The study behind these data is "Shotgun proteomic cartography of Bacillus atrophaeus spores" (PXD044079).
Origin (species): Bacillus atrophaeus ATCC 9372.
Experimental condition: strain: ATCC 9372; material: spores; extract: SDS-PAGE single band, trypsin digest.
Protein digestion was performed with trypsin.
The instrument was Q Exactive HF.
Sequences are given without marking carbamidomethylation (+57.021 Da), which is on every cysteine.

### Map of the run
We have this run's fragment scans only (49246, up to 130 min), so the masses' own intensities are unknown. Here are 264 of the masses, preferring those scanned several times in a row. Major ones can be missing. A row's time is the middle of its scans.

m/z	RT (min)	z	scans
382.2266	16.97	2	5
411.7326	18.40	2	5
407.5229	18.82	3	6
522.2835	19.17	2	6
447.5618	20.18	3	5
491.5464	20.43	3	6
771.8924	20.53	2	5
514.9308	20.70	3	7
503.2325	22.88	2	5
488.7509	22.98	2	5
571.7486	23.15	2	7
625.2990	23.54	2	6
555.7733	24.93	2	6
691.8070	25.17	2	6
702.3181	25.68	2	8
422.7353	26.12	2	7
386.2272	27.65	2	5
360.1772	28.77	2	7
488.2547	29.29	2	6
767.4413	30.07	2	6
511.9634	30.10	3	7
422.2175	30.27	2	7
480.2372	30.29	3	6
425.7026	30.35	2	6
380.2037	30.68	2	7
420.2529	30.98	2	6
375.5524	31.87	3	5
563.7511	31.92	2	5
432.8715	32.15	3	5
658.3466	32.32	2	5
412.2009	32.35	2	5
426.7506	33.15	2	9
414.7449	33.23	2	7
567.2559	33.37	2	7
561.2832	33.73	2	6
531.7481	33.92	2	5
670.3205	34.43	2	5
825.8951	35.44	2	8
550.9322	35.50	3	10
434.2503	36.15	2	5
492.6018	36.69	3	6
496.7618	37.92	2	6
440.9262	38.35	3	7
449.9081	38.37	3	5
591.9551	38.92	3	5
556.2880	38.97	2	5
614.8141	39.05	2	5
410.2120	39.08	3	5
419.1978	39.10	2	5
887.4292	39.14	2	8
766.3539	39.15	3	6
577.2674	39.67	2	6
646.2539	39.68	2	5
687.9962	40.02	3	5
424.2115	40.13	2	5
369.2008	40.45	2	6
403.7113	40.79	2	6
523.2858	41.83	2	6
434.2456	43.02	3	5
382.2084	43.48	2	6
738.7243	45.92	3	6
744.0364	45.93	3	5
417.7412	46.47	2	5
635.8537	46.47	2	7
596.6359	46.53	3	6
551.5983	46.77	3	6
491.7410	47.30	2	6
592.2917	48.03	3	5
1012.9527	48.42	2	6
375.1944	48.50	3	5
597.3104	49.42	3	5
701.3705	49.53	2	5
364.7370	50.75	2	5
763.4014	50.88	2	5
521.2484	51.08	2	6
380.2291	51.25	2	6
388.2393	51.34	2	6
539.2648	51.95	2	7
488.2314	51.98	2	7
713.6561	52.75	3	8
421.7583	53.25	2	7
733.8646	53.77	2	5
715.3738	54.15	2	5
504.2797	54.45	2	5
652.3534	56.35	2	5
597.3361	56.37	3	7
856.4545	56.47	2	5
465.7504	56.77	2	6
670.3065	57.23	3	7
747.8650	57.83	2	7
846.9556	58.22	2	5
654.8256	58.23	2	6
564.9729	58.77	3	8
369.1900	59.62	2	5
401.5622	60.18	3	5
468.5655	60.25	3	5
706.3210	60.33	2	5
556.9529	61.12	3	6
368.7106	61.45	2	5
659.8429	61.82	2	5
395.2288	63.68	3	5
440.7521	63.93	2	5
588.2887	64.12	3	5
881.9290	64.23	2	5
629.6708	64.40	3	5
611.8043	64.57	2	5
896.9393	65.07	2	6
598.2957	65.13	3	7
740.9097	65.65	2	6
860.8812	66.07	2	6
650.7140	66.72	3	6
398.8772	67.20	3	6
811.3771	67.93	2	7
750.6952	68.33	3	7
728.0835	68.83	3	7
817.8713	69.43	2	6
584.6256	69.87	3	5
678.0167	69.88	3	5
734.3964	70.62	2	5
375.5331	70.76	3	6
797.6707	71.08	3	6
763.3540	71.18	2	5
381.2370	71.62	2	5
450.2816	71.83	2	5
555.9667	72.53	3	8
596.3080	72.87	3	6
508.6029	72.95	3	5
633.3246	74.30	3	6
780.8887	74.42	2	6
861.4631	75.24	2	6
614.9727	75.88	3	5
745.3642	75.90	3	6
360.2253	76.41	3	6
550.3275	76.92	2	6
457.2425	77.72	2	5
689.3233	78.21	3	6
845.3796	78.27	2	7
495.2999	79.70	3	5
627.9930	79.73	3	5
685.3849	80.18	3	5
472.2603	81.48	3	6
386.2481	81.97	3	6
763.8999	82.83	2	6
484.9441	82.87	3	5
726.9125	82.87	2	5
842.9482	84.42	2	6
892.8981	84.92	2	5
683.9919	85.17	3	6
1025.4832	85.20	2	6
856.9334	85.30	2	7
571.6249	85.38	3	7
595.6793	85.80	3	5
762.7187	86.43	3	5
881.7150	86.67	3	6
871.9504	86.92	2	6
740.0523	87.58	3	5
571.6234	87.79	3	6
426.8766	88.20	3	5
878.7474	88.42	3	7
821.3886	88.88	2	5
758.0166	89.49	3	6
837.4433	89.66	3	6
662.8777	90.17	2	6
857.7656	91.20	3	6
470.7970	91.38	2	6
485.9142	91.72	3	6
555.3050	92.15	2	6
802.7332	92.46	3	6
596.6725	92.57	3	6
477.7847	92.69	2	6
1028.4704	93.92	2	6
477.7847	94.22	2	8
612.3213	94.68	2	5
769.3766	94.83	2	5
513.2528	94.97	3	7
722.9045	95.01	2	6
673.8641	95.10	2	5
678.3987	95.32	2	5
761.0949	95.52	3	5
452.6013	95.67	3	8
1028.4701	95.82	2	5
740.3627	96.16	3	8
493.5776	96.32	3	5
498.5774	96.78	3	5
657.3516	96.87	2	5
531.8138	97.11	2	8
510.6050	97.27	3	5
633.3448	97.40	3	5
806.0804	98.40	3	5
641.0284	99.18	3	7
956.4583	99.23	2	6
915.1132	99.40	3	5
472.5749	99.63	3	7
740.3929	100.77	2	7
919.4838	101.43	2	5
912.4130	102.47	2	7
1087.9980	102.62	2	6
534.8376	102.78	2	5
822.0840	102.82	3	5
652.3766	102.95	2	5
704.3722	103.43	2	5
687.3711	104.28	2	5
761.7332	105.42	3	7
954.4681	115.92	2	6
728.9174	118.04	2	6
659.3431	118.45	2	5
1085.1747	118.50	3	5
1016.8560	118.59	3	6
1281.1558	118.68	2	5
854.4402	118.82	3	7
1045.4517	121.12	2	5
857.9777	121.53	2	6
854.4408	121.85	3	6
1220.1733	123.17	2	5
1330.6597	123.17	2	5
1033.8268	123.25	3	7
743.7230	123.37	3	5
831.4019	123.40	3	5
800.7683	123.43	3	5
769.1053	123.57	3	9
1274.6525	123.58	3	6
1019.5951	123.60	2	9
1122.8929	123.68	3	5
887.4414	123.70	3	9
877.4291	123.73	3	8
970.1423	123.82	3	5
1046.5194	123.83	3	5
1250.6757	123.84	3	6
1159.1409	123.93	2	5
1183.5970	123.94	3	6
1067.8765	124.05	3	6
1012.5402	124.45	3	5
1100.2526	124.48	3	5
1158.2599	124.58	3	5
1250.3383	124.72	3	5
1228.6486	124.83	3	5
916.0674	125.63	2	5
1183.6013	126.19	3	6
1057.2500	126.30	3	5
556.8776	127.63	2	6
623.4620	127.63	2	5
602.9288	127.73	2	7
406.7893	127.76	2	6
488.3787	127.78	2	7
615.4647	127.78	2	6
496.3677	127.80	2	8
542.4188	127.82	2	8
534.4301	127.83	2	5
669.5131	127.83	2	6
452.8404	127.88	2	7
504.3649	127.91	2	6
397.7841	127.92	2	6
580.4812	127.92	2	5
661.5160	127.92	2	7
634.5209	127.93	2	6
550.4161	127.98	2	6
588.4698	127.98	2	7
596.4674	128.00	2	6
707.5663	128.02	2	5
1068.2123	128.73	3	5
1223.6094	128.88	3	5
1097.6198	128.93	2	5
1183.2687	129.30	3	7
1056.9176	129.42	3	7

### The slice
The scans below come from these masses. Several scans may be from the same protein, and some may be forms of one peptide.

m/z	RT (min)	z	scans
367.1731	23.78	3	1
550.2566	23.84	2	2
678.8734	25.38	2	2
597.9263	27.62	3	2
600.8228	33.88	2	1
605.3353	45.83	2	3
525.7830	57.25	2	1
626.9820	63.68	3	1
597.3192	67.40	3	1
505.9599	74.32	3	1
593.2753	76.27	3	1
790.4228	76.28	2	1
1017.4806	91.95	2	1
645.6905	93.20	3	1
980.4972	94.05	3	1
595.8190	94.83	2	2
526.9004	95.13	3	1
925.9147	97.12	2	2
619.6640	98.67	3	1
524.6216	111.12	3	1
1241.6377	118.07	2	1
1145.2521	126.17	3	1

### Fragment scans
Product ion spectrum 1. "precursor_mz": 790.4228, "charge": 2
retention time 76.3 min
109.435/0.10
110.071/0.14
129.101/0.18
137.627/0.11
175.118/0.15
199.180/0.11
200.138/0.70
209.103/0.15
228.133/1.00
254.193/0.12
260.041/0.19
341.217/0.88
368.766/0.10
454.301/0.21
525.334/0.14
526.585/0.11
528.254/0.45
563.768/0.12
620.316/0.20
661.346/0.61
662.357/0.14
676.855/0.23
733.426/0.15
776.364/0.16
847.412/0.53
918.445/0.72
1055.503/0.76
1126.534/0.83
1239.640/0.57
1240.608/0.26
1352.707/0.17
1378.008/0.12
Best hit: NIIIAHAADGANMLR
Probability: 0.99
From: Membrane associate hydrolase (BATR1942_10975, A0ABM5LZ84)
Identified fragments: 110.071: imm. H, 175.118: y1, 200.138: a2, 209.103: int(AH), 228.133: b2, 341.217: b3, 454.301: b4, 525.334: b5, 528.254: y10++, 563.768: y11++, 620.316: y12++, 661.346: y6, 676.855: y13++, 733.426: b7, 776.364: y7, 847.412: y8, 918.445: y9, 1055.503: y10, 1126.534: y11, 1352.707: y13

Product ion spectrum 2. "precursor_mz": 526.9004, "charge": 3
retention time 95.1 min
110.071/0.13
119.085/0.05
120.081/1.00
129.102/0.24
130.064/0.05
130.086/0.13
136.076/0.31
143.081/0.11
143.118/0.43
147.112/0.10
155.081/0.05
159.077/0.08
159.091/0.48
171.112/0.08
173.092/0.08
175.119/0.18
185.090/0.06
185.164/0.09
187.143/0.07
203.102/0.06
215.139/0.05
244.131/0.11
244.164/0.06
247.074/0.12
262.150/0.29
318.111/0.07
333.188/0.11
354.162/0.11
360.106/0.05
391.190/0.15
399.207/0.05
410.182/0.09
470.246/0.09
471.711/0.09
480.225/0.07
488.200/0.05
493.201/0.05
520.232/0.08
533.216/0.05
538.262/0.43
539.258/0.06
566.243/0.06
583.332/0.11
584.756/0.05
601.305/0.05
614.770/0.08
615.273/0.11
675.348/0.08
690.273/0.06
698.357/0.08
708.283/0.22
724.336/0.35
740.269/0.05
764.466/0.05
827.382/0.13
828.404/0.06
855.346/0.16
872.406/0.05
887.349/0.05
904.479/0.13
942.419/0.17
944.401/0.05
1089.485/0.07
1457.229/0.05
Best hit: KDEDGYFWFESR
Probability: 0.99
From: Acyl-coenzyme A synthetase (BATR1942_12515, A0ABM5LZX6)
Identified fragments: 120.081: imm. F, 136.076: imm. Y, 159.091: imm. W, 175.119: y1, 244.131: b2, 262.150: y2, 354.162: y5-NH3++, 360.106: int(DED), 391.190: y3, 488.200: b4, 538.262: y4, 690.273: b6-H2O, 708.283: b6, 724.336: y5, 855.346: b7
Probable co-eluting peptide: GIMDAFDEDIHSAR, charge 3, m/z 526.24; its peaks: 171.112: b2, 333.188: y3, 470.246: y4, 583.332: y5, 698.357: y6

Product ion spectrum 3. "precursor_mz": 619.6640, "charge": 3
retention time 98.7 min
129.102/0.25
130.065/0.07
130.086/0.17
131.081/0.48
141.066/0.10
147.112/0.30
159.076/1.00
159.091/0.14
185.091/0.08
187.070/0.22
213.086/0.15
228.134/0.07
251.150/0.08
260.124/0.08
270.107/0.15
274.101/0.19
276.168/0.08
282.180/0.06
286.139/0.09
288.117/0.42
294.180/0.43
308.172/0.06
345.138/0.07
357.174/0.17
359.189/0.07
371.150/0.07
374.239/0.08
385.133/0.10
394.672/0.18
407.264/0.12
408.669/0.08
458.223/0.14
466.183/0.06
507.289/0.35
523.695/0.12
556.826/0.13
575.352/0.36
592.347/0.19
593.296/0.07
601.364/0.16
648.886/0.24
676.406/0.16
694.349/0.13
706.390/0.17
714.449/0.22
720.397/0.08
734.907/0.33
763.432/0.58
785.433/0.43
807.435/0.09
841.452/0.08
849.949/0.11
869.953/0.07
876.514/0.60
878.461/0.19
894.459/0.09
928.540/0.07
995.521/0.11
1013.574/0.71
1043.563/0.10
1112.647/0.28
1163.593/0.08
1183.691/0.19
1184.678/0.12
Best hit: TGETGDIAVHLSTPALFK
Probability: 0.99
From: Acyl-coenzyme A synthetase (BATR1942_12515, A0ABM5LZX6)
Identified fragments: 129.102: y1-H2O, 130.086: y1-NH3, 131.081: a2, 141.066: b2-H2O, 147.112: y1, 159.076: b2, 187.070: int(GE), 251.150: int(HL), 260.124: a3, 270.107: b3-H2O, 274.101: int(TGD), 276.168: y2-H2O, 282.180: int(PAL), 286.139: int(GDI), 288.117: b3, 294.180: y2, 308.172: int(AVH), 345.138: int(GETG), 357.174: int(GDIA), 371.150: b4-H2O, 407.264: y3, 507.289: y9++, 556.826: y10++, 575.352: y5, 592.347: y11++, 648.886: y12++, 676.406: y6, 706.390: y13++, 734.907: y14++, 763.432: y7, 785.433: y15++, 849.949: y16++, 869.953: y17-NH3++, 876.514: y8, 878.461: y17++, 1013.574: y9, 1112.647: y10, 1183.691: y11

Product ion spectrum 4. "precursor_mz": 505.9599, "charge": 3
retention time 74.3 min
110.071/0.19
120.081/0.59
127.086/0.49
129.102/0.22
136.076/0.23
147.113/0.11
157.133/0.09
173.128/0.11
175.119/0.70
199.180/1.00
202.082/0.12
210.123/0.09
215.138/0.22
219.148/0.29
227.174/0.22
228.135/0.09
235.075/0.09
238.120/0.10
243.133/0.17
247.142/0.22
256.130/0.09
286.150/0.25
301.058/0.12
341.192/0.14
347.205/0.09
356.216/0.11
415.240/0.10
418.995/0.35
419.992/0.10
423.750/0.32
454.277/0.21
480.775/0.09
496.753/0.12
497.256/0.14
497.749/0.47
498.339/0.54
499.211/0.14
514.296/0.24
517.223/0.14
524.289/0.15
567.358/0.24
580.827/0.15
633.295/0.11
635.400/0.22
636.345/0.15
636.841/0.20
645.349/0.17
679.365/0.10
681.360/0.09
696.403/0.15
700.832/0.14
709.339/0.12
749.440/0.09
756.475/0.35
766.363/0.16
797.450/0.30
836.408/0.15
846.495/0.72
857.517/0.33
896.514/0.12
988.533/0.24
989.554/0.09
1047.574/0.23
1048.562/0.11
Best hit: LIELSNPNHPLLR
Probability: 0.99
From: Membrane associate hydrolase (BATR1942_10975, A0ABM5LZ84)
Identified fragments: 110.071: imm. H, 175.119: y1, 199.180: a2, 227.174: b2, 356.216: b3, 415.240: y7-NH3++, 423.750: y7++, 480.775: y8++, 498.339: y4, 524.289: y9++, 580.827: y10++, 635.400: y5, 636.345: y11-H2O++, 636.841: y11-NH3++, 645.349: y11++, 749.440: y6, 846.495: y7, 1047.574: y9

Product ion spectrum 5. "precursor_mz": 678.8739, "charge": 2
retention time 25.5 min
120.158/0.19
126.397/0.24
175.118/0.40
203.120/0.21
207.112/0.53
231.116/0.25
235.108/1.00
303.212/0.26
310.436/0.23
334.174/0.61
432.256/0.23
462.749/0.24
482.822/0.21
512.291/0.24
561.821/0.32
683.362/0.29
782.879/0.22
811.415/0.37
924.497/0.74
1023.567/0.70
Best hit: AYVVLQNHEKR
Probability: 0.99
From: Acyl-coenzyme A synthetase (BATR1942_12515, A0ABM5LZX6)
Identified fragments: 175.118: y1, 207.112: a2, 235.108: b2, 303.212: y2, 334.174: b3, 432.256: y3, 462.749: y7++, 512.291: y8++, 561.821: y9++, 683.362: y5, 811.415: y6, 924.497: y7, 1023.567: y8

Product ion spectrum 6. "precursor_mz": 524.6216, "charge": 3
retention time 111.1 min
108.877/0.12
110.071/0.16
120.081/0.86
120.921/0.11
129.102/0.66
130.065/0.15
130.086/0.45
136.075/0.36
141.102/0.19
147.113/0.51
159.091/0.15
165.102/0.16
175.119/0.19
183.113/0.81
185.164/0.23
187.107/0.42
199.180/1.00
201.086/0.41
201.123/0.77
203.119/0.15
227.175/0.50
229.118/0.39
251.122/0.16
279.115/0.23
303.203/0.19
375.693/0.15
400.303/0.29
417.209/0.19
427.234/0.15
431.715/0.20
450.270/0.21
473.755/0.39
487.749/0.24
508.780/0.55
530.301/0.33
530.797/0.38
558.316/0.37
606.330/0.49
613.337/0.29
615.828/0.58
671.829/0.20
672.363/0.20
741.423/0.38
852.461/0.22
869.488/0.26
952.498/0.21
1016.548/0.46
Best hit: EVIDVFQKYFGVK
Probability: 0.99
From: Acyl-coenzyme A synthetase (BATR1942_12515, A0ABM5LZX6)
Identified fragments: 120.081: imm. F, 129.102: y1-H2O, 130.086: y1-NH3, 136.075: imm. Y, 147.113: y1, 201.123: a2, 229.118: b2, 303.203: y3, 450.270: y4, 508.780: y8++, 558.316: y9++, 613.337: y5, 615.828: y10++, 672.363: y11++, 741.423: y6, 852.461: y7-NH3, 869.488: y7, 1016.548: y8

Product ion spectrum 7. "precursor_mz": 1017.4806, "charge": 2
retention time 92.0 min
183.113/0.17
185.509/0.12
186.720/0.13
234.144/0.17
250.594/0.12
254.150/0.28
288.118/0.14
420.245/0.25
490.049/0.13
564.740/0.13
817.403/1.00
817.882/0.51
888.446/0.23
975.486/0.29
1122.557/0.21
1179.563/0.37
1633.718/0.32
Best hit: LSAEPDQNGFSAPNWSVSK
Probability: 0.90
From: Hydrolase subunit antagonist of KipI (BATR1942_20760, A0ABM5M4P7)
Identified fragments: 183.113: b2-H2O, 234.144: y2, 254.150: b3-H2O, 288.118: int(SAE), 420.245: y4, 888.446: y8, 975.486: y9, 1122.557: y10, 1179.563: y11

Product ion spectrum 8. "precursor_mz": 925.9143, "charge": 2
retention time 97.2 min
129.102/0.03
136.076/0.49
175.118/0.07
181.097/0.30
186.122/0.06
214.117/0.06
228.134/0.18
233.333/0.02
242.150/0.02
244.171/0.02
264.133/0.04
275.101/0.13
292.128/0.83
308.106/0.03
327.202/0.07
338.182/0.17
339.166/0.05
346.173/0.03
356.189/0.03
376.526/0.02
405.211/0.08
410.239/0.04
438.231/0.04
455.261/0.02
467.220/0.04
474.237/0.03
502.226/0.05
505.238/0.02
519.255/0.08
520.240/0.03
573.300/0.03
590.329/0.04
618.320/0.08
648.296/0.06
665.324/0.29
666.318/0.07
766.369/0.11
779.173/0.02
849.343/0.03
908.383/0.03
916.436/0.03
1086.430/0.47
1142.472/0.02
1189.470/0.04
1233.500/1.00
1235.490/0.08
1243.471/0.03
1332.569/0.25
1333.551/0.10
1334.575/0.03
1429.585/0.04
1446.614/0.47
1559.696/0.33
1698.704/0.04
Best hit: YQINVFCCTPTEYR
Probability: 0.99
From: Acyl-coenzyme A synthetase (BATR1942_12515, A0ABM5LZX6)
Identified fragments: 136.076: imm. Y, 175.118: y1, 186.122: int(NV-CO), 214.117: int(NV), 228.134: int(IN), 242.150: int(QI), 264.133: a2, 275.101: b2-NH3, 292.128: b2, 308.106: int(FC), 327.202: int(INV), 338.182: y2, 356.189: int(QIN), 405.211: b3, 455.261: int(QINV), 467.220: y3, 502.226: b4-NH3, 519.255: b4, 590.329: a5, 618.320: b5, 648.296: y5-NH3, 665.324: y5, 766.369: y6, 1086.430: y8, 1233.500: y9, 1332.569: y10, 1429.585: y11-NH3, 1446.614: y11, 1559.696: y12

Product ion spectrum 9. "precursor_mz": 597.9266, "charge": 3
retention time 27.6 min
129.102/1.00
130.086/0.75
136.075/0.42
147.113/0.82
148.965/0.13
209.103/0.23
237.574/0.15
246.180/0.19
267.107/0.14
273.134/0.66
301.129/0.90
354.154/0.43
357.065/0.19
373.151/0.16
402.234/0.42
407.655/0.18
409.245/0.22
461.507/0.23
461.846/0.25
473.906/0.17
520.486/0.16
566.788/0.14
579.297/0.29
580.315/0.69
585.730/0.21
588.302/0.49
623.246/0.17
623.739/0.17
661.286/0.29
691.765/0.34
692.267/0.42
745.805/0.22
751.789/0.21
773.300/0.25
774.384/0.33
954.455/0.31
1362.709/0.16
Best hit: no reliable match

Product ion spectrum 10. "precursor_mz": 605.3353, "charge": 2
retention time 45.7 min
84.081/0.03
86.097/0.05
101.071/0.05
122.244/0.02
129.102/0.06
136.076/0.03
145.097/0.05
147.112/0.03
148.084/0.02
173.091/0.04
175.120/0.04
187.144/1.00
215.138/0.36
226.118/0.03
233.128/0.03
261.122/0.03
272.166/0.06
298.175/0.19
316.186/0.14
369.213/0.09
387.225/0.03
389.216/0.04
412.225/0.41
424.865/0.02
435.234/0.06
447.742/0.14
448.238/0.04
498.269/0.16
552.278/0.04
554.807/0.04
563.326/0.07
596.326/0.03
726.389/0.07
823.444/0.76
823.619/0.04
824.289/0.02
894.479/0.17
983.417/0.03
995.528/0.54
Best hit: TITAPYKYPR
Probability: 0.99
From: Acyl-coenzyme A synthetase (BATR1942_12515, A0ABM5LZX6)
Identified fragments: 84.081: imm. K-NH3, 86.097: imm. L/I, 136.076: imm. Y, 145.097: int(TA-CO), 173.091: int(TA), 175.120: y1, 187.144: a2, 215.138: b2, 233.128: int(PY-CO), 261.122: int(PY), 298.175: b3-H2O, 316.186: b3, 369.213: b4-H2O, 387.225: b4, 389.216: int(PYK), 412.225: y6++, 435.234: y3, 447.742: y7++, 498.269: y8++, 552.278: int(PYKY), 554.807: y9++, 563.326: y4, 596.326: prec-H2O++, 726.389: y5, 823.444: y6, 894.479: y7, 995.528: y8

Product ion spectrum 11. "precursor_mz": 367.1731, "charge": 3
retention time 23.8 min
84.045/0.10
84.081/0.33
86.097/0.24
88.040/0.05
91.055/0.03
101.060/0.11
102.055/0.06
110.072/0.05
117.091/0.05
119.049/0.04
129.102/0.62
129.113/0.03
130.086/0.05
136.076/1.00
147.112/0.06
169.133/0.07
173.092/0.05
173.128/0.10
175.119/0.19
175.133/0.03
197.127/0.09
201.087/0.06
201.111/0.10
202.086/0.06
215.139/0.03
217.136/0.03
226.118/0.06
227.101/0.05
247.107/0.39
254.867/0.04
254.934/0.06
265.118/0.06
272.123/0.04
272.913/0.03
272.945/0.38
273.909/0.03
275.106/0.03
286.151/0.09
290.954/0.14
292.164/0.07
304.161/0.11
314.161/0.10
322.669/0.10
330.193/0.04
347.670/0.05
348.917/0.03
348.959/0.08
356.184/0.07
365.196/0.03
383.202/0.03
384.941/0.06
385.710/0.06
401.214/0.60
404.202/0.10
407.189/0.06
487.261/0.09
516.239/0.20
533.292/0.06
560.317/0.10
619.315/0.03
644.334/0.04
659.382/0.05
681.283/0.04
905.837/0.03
Best hit: EYYKDPER
Probability: 0.99
From: Acyl-coenzyme A synthetase (BATR1942_12515, A0ABM5LZX6)
Identified fragments: 84.045: imm. E-H2O, 84.081: imm. K-NH3, 88.040: imm. D, 102.055: a1, 129.113: imm. R, 136.076: imm. Y, 175.119: y1, 201.111: y3++, 265.118: a2, 286.151: y2-H2O, 304.161: y2, 314.161: y5-NH3++, 322.669: y5++, 383.202: y3-H2O, 401.214: y3, 404.202: y6++, 407.189: int(YKD), 516.239: y4, 644.334: y5, 681.283: b5-H2O

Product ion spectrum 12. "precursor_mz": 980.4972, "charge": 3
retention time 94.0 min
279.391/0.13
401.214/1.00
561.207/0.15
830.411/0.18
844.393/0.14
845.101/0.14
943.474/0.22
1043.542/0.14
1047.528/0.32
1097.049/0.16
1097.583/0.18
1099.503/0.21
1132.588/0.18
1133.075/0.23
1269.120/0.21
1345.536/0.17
Best hit: TGETGDIAVHLSTPALFKEYYKDPER isolated at M+2
Probability: 0.60
Close rivals: other - 0.40
From: Acyl-coenzyme A synthetase (BATR1942_12515, A0ABM5LZX6), if the peptide is right
Identified fragments: 401.214: y3, 561.207: b6, 844.393: b9, 1047.528: y17++, 1097.049: y18++, 1099.503: y8, 1132.588: y19++, 1269.120: b23++

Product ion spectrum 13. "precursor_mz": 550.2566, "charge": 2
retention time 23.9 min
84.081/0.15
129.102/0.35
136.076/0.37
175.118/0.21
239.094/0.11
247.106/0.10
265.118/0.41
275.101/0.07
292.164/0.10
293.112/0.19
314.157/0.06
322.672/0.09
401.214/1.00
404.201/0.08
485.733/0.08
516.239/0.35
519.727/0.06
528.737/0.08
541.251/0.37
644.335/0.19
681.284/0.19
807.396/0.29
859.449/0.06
Same neutral mass as scan 11, in a different charge state and at about the same time. Shared peaks include scan 11's y1, y3, y4, y5, y5++ and y6++.
Best hit: EYYKDPER
Probability: 0.99
From: Acyl-coenzyme A synthetase (BATR1942_12515, A0ABM5LZX6)
Identified fragments: 84.081: imm. K-NH3, 136.076: imm. Y, 175.118: y1, 265.118: a2, 275.101: b2-H2O, 292.164: int(YK), 293.112: b2, 314.157: y5-NH3++, 322.672: y5++, 401.214: y3, 404.201: y6++, 485.733: y7++, 516.239: y4, 541.251: prec-H2O++, 644.335: y5, 681.284: b5-H2O, 807.396: y6

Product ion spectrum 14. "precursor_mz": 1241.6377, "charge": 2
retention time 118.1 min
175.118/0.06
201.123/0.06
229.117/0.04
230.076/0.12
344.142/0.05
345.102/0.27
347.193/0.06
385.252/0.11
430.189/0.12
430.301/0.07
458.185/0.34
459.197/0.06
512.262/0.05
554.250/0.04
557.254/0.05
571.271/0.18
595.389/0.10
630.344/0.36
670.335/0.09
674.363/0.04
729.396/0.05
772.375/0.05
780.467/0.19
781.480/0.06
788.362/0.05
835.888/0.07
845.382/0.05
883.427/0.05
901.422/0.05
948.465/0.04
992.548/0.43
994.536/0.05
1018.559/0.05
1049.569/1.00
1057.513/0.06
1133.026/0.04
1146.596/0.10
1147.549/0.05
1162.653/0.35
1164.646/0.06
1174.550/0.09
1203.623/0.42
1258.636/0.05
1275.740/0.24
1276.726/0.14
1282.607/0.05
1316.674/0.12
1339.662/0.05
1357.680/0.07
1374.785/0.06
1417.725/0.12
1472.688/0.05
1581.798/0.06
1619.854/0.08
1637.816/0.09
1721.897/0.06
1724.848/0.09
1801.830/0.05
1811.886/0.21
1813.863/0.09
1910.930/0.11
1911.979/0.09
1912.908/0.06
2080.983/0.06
Best hit: NDDIIVSSGYTIGPFEVEDALVK isolated at M+1
Probability: 0.90
From: Acyl-coenzyme A synthetase (BATR1942_12515, A0ABM5LZX6)
Identified fragments: 201.123: int(DI-CO), 229.117: int(DI), 230.076: b2, 344.142: int(DDI), 345.102: b3, 430.189: a4, 430.301: y4, 458.185: b4, 554.250: b5-NH3, 571.271: b5, 670.335: b6, 674.363: y6, 883.427: b9-H2O, 901.422: b9, 1049.569: y9, 1146.596: y10, 1147.549: b11-H2O, 1203.623: y11, 1316.674: y12, 1417.725: y13, 1619.854: y15-H2O, 1637.816: y15, 1724.848: y16, 1811.886: y17, 1910.930: y18

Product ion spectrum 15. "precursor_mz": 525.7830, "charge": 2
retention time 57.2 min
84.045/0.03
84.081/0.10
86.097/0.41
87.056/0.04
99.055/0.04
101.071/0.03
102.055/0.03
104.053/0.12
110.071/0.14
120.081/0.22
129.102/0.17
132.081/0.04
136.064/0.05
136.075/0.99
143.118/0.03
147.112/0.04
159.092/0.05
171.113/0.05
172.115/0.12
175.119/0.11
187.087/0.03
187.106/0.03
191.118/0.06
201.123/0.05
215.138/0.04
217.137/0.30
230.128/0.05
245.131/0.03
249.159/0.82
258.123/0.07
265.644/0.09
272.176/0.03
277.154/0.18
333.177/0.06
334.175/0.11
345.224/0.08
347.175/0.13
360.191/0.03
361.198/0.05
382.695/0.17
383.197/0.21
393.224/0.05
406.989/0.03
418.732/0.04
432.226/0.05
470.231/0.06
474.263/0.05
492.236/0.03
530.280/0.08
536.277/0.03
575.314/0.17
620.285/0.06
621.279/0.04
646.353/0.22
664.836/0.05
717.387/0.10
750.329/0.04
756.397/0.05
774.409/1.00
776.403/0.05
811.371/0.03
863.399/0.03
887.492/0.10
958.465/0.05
Best hit: YLGAATEIGR
Probability: 0.99
From: Membrane associate hydrolase (BATR1942_10975, A0ABM5LZ84)
Identified fragments: 84.045: imm. E-H2O, 86.097: imm. L/I, 102.055: imm. E, 136.075: imm. Y, 143.118: int(LG-CO), 171.113: int(LG), 175.119: y1, 249.159: a2, 277.154: b2, 334.175: b3, 345.224: y3, 474.263: y4, 575.314: y5, 646.353: y6, 717.387: y7, 756.397: y8-H2O, 774.409: y8, 887.492: y9

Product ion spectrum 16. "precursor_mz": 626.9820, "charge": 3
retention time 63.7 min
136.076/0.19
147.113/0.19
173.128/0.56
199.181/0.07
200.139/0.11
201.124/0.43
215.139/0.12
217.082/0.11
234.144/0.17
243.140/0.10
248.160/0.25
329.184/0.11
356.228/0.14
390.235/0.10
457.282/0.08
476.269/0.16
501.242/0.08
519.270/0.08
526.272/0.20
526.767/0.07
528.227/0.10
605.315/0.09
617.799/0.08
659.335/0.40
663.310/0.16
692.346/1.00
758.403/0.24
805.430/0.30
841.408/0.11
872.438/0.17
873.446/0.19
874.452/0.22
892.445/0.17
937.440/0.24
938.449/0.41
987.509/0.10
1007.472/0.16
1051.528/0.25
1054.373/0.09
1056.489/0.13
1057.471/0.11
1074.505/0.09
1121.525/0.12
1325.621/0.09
Best hit: NKLTSDVNDSISEDTIK
Probability: 0.99
From: Membrane associate hydrolase (BATR1942_10975, A0ABM5LZ84)
Identified fragments: 147.113: y1, 173.128: int(SI-CO), 201.124: int(SI), 215.139: int(LT), 217.082: int(SE), 243.140: b2, 356.228: b3, 457.282: b4, 476.269: y4, 605.315: y5, 659.335: b6, 692.346: y6, 758.403: b7, 805.430: y7, 872.438: b8, 873.446: b8 isotope, 874.452: y8-H2O, 892.445: y8, 1007.472: y9, 1056.489: b10-H2O, 1057.471: b10-NH3, 1074.505: b10, 1121.525: y10

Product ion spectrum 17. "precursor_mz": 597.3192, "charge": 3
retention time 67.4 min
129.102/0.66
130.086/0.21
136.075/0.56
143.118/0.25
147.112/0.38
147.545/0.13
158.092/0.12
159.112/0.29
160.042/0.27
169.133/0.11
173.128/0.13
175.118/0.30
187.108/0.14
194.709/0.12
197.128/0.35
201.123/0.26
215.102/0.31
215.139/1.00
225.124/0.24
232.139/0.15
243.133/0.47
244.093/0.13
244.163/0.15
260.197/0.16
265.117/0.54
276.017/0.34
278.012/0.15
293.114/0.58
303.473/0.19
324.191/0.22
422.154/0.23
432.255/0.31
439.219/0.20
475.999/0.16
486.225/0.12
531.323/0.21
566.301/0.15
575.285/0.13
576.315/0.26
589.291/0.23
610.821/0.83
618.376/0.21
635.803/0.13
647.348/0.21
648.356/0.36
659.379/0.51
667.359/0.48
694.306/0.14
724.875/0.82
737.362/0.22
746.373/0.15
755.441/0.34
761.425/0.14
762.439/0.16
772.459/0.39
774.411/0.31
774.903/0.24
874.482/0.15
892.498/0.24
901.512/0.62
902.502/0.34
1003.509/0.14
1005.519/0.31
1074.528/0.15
Best hit: ELVDIAEQHHGTSLLK
Probability: 0.99
From: Membrane associate hydrolase (BATR1942_10975, A0ABM5LZ84)
Identified fragments: 129.102: y1-H2O, 130.086: y1-NH3, 147.112: y1, 215.139: a2, 225.124: b2-H2O, 243.133: b2, 260.197: y2, 324.191: b3-H2O, 439.219: b4-H2O, 566.301: y10-H2O++, 610.821: y11++, 618.376: y6, 667.359: y12++, 724.875: y13++, 755.441: y7, 774.411: y14++, 874.482: y8-H2O, 892.498: y8

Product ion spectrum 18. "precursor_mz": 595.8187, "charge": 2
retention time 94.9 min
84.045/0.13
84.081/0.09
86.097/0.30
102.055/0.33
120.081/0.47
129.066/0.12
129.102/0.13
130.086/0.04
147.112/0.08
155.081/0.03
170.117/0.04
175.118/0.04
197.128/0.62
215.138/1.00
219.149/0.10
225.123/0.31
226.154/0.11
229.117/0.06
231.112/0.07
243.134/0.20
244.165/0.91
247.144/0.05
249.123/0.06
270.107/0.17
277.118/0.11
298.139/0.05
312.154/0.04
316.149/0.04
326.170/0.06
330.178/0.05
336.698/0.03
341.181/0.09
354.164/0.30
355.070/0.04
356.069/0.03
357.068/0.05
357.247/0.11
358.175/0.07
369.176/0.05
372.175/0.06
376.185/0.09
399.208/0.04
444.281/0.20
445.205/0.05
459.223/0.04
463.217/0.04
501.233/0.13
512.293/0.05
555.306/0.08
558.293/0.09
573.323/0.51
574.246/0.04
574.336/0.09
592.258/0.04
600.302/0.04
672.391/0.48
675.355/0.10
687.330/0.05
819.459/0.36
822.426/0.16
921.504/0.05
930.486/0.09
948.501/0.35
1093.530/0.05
Best hit: EIEFVESLPK
Probability: 0.99
From: Acyl-coenzyme A synthetase (BATR1942_12515, A0ABM5LZX6)
Identified fragments: 84.045: imm. E-H2O, 84.081: imm. K-NH3, 86.097: imm. L/I, 102.055: a1, 120.081: imm. F, 129.102: y1-H2O, 130.086: y1-NH3, 147.112: y1, 215.138: a2, 219.149: int(FV-CO), 225.123: b2-H2O, 226.154: y2-H2O, 229.117: int(VE), 243.134: b2, 244.165: y2, 247.144: int(FV), 249.123: int(EF-CO), 277.118: int(EF), 298.139: int(VES-H2O), 316.149: int(VES), 336.698: y6++, 354.164: b3-H2O, 357.247: y3, 358.175: int(EFV-H2O), 372.175: b3, 376.185: int(EFV), 444.281: y4, 463.217: int(FVES), 501.233: b4-H2O, 573.323: y5, 600.302: b5-H2O, 672.391: y6, 819.459: y7, 930.486: y8-H2O, 948.501: y8

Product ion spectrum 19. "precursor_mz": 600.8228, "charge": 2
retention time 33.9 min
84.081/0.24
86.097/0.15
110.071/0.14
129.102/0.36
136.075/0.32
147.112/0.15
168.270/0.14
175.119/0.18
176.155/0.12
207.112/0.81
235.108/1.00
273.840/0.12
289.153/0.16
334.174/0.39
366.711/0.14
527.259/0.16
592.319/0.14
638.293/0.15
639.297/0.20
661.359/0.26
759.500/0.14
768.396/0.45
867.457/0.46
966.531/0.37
Against scan 5, the neutral mass is about 156.10 Da lighter. Shared peaks include scan 5's b2 and b3. Shifted by that mass: scan 5's y2 to 147.112 (y1 here), y5 to 527.259 (y4 here), y7 to 768.396 (y6 here), y8 to 867.457 (y7 here).
Best hit: AYVVLQNHEK
Probability: 0.99
From: Acyl-coenzyme A synthetase (BATR1942_12515, A0ABM5LZX6)
Identified fragments: 84.081: imm. K-NH3, 86.097: imm. L/I, 110.071: imm. H, 129.102: y1-H2O, 136.075: imm. Y, 147.112: y1, 207.112: a2, 235.108: b2, 334.174: b3, 527.259: y4, 768.396: y6, 867.457: y7, 966.531: y8

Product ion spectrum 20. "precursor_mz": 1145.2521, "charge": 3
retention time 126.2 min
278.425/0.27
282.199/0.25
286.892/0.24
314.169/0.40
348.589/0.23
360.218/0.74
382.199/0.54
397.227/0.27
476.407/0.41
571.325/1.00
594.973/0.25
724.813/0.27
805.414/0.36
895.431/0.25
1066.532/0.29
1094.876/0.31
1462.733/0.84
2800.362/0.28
Best hit: not identified

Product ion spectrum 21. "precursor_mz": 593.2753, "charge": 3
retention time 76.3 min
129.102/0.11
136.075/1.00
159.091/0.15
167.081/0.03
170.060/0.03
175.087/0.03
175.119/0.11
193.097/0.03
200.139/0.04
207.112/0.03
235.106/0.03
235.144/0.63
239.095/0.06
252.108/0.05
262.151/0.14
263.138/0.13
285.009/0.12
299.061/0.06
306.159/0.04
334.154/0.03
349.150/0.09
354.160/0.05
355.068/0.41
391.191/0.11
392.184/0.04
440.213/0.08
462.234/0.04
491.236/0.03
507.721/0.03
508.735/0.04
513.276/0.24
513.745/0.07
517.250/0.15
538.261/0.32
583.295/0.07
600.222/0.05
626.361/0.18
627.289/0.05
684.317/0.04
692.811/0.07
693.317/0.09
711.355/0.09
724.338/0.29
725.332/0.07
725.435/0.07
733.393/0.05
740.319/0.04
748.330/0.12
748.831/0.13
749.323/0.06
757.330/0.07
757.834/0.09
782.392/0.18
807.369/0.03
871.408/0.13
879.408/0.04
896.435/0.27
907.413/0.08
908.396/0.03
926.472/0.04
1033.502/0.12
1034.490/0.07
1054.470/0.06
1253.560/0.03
Against scan 2, this peptide measures about 199.12 Da heavier. The peaks in common include scan 2's y1, y2, y3, y4 and y5. Shifted by that mass: that scan's b6 to 907.413 (b8 here), b7 to 1054.470 (b9 here).
Best hit: AKKDEDGYFWFESR
Probability: 0.99
From: Acyl-coenzyme A synthetase (BATR1942_12515, A0ABM5LZX6)
Identified fragments: 136.075: imm. Y, 159.091: imm. W, 175.119: y1, 200.139: b2, 262.151: y2, 354.160: y5-NH3++, 391.191: y3, 508.735: y7-H2O++, 538.261: y4, 724.338: y5, 871.408: y6, 907.413: b8, 1054.470: b9
Probable co-eluting peptide: YVEMGYHNAQFNFR, charge 3, m/z 592.60; its peaks: 263.138: b2, 392.184: b3, 583.295: y4, 711.355: y5, 782.392: y6, 896.435: y7

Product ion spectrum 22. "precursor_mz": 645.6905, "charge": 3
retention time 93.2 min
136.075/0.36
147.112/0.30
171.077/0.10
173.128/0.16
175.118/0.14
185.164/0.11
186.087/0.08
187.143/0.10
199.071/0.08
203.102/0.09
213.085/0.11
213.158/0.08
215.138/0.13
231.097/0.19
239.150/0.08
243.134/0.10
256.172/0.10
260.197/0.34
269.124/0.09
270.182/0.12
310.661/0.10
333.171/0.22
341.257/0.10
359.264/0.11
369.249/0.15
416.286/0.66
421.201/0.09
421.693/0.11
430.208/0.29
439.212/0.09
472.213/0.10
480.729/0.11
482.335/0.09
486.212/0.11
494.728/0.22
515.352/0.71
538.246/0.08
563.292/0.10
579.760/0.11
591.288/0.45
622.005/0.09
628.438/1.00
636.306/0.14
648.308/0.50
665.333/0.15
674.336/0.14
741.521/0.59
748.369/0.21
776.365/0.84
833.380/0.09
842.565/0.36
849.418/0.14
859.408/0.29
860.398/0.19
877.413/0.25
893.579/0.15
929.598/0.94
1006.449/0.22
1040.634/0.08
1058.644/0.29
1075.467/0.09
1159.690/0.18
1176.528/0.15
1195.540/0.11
Best hit: VRDGYGQTESTLLVGVLK
Probability: 0.99
From: Acyl-coenzyme A synthetase (BATR1942_12515, A0ABM5LZX6)
Identified fragments: 136.075: imm. Y, 147.112: y1, 185.164: int(LV-CO), 186.087: int(GQ), 187.143: int(TL-CO), 203.102: int(TE-CO), 213.085: int(TE-H2O), 213.158: int(LV), 215.138: int(TL), 231.097: int(TE), 239.150: b2-NH3, 260.197: y2, 270.182: int(LVG), 341.257: y3-H2O, 359.264: y3, 369.249: int(LVGV), 416.286: y4, 430.208: b8-H2O++, 439.212: b8++, 494.728: b9-H2O++, 515.352: y5, 538.246: b10-H2O++, 563.292: a5, 591.288: b5, 628.438: y6, 648.308: b6, 741.521: y7, 748.369: a7, 776.365: b7, 842.565: y8, 849.418: a8, 859.408: b8-H2O, 877.413: b8, 929.598: y9, 1006.449: b9, 1040.634: y10-H2O, 1058.644: y10, 1075.467: b10-H2O, 1159.690: y11, 1176.528: b11-H2O

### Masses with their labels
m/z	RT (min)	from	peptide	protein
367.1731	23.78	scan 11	EYYKDPER	Acyl-coenzyme A synthetase (A0ABM5LZX6)
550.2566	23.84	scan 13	EYYKDPER	Acyl-coenzyme A synthetase (A0ABM5LZX6)
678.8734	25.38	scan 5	AYVVLQNHEKR	Acyl-coenzyme A synthetase (A0ABM5LZX6)
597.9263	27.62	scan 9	unknown	-
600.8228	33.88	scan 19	AYVVLQNHEK	Acyl-coenzyme A synthetase (A0ABM5LZX6)
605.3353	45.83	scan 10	TITAPYKYPR	Acyl-coenzyme A synthetase (A0ABM5LZX6)
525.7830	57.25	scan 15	YLGAATEIGR	Membrane associate hydrolase (A0ABM5LZ84)
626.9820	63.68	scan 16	NKLTSDVNDSISEDTIK	Membrane associate hydrolase (A0ABM5LZ84)
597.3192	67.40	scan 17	ELVDIAEQHHGTSLLK	Membrane associate hydrolase (A0ABM5LZ84)
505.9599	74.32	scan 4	LIELSNPNHPLLR	Membrane associate hydrolase (A0ABM5LZ84)
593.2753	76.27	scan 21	AKKDEDGYFWFESR	Acyl-coenzyme A synthetase (A0ABM5LZX6)
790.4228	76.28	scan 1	NIIIAHAADGANMLR	Membrane associate hydrolase (A0ABM5LZ84)
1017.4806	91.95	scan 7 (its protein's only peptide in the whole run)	LSAEPDQNGFSAPNWSVSK	Hydrolase subunit antagonist of KipI (A0ABM5M4P7) (rests on one peptide)
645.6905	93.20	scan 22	VRDGYGQTESTLLVGVLK	Acyl-coenzyme A synthetase (A0ABM5LZX6)
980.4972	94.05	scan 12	TGETGDIAVHLSTPALFKEYYKDPER isolated at M+2 (uncertain)	Acyl-coenzyme A synthetase (A0ABM5LZX6), if the peptide is right
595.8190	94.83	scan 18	EIEFVESLPK	Acyl-coenzyme A synthetase (A0ABM5LZX6)
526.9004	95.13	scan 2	KDEDGYFWFESR	Acyl-coenzyme A synthetase (A0ABM5LZX6)
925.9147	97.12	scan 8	YQINVFCCTPTEYR	Acyl-coenzyme A synthetase (A0ABM5LZX6)
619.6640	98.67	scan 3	TGETGDIAVHLSTPALFK	Acyl-coenzyme A synthetase (A0ABM5LZX6)
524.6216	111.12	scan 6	EVIDVFQKYFGVK	Acyl-coenzyme A synthetase (A0ABM5LZX6)
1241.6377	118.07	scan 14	NDDIIVSSGYTIGPFEVEDALVK isolated at M+1	Acyl-coenzyme A synthetase (A0ABM5LZX6)
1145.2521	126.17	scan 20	unknown	-

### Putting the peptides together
- Scans 1, 4, 15, 16 and 17: 5 peptides of Membrane associate hydrolase (BATR1942_10975, A0ABM5LZ84). These scans cover residues 133-149, 203-212, 479-491, 564-578 and 585-600 of its 711 residues.
- Scans 2, 3, 5, 6, 8, 10, 11, 13, 14, 18, 19, 21 and 22: 12 peptides of Acyl-coenzyme A synthetase (BATR1942_12515, A0ABM5LZX6). These scans cover residues 260-273, 302-332, 362-387, 403-439, 462-472 and 486-505 of its 531 residues. Scan 12 may belong here too.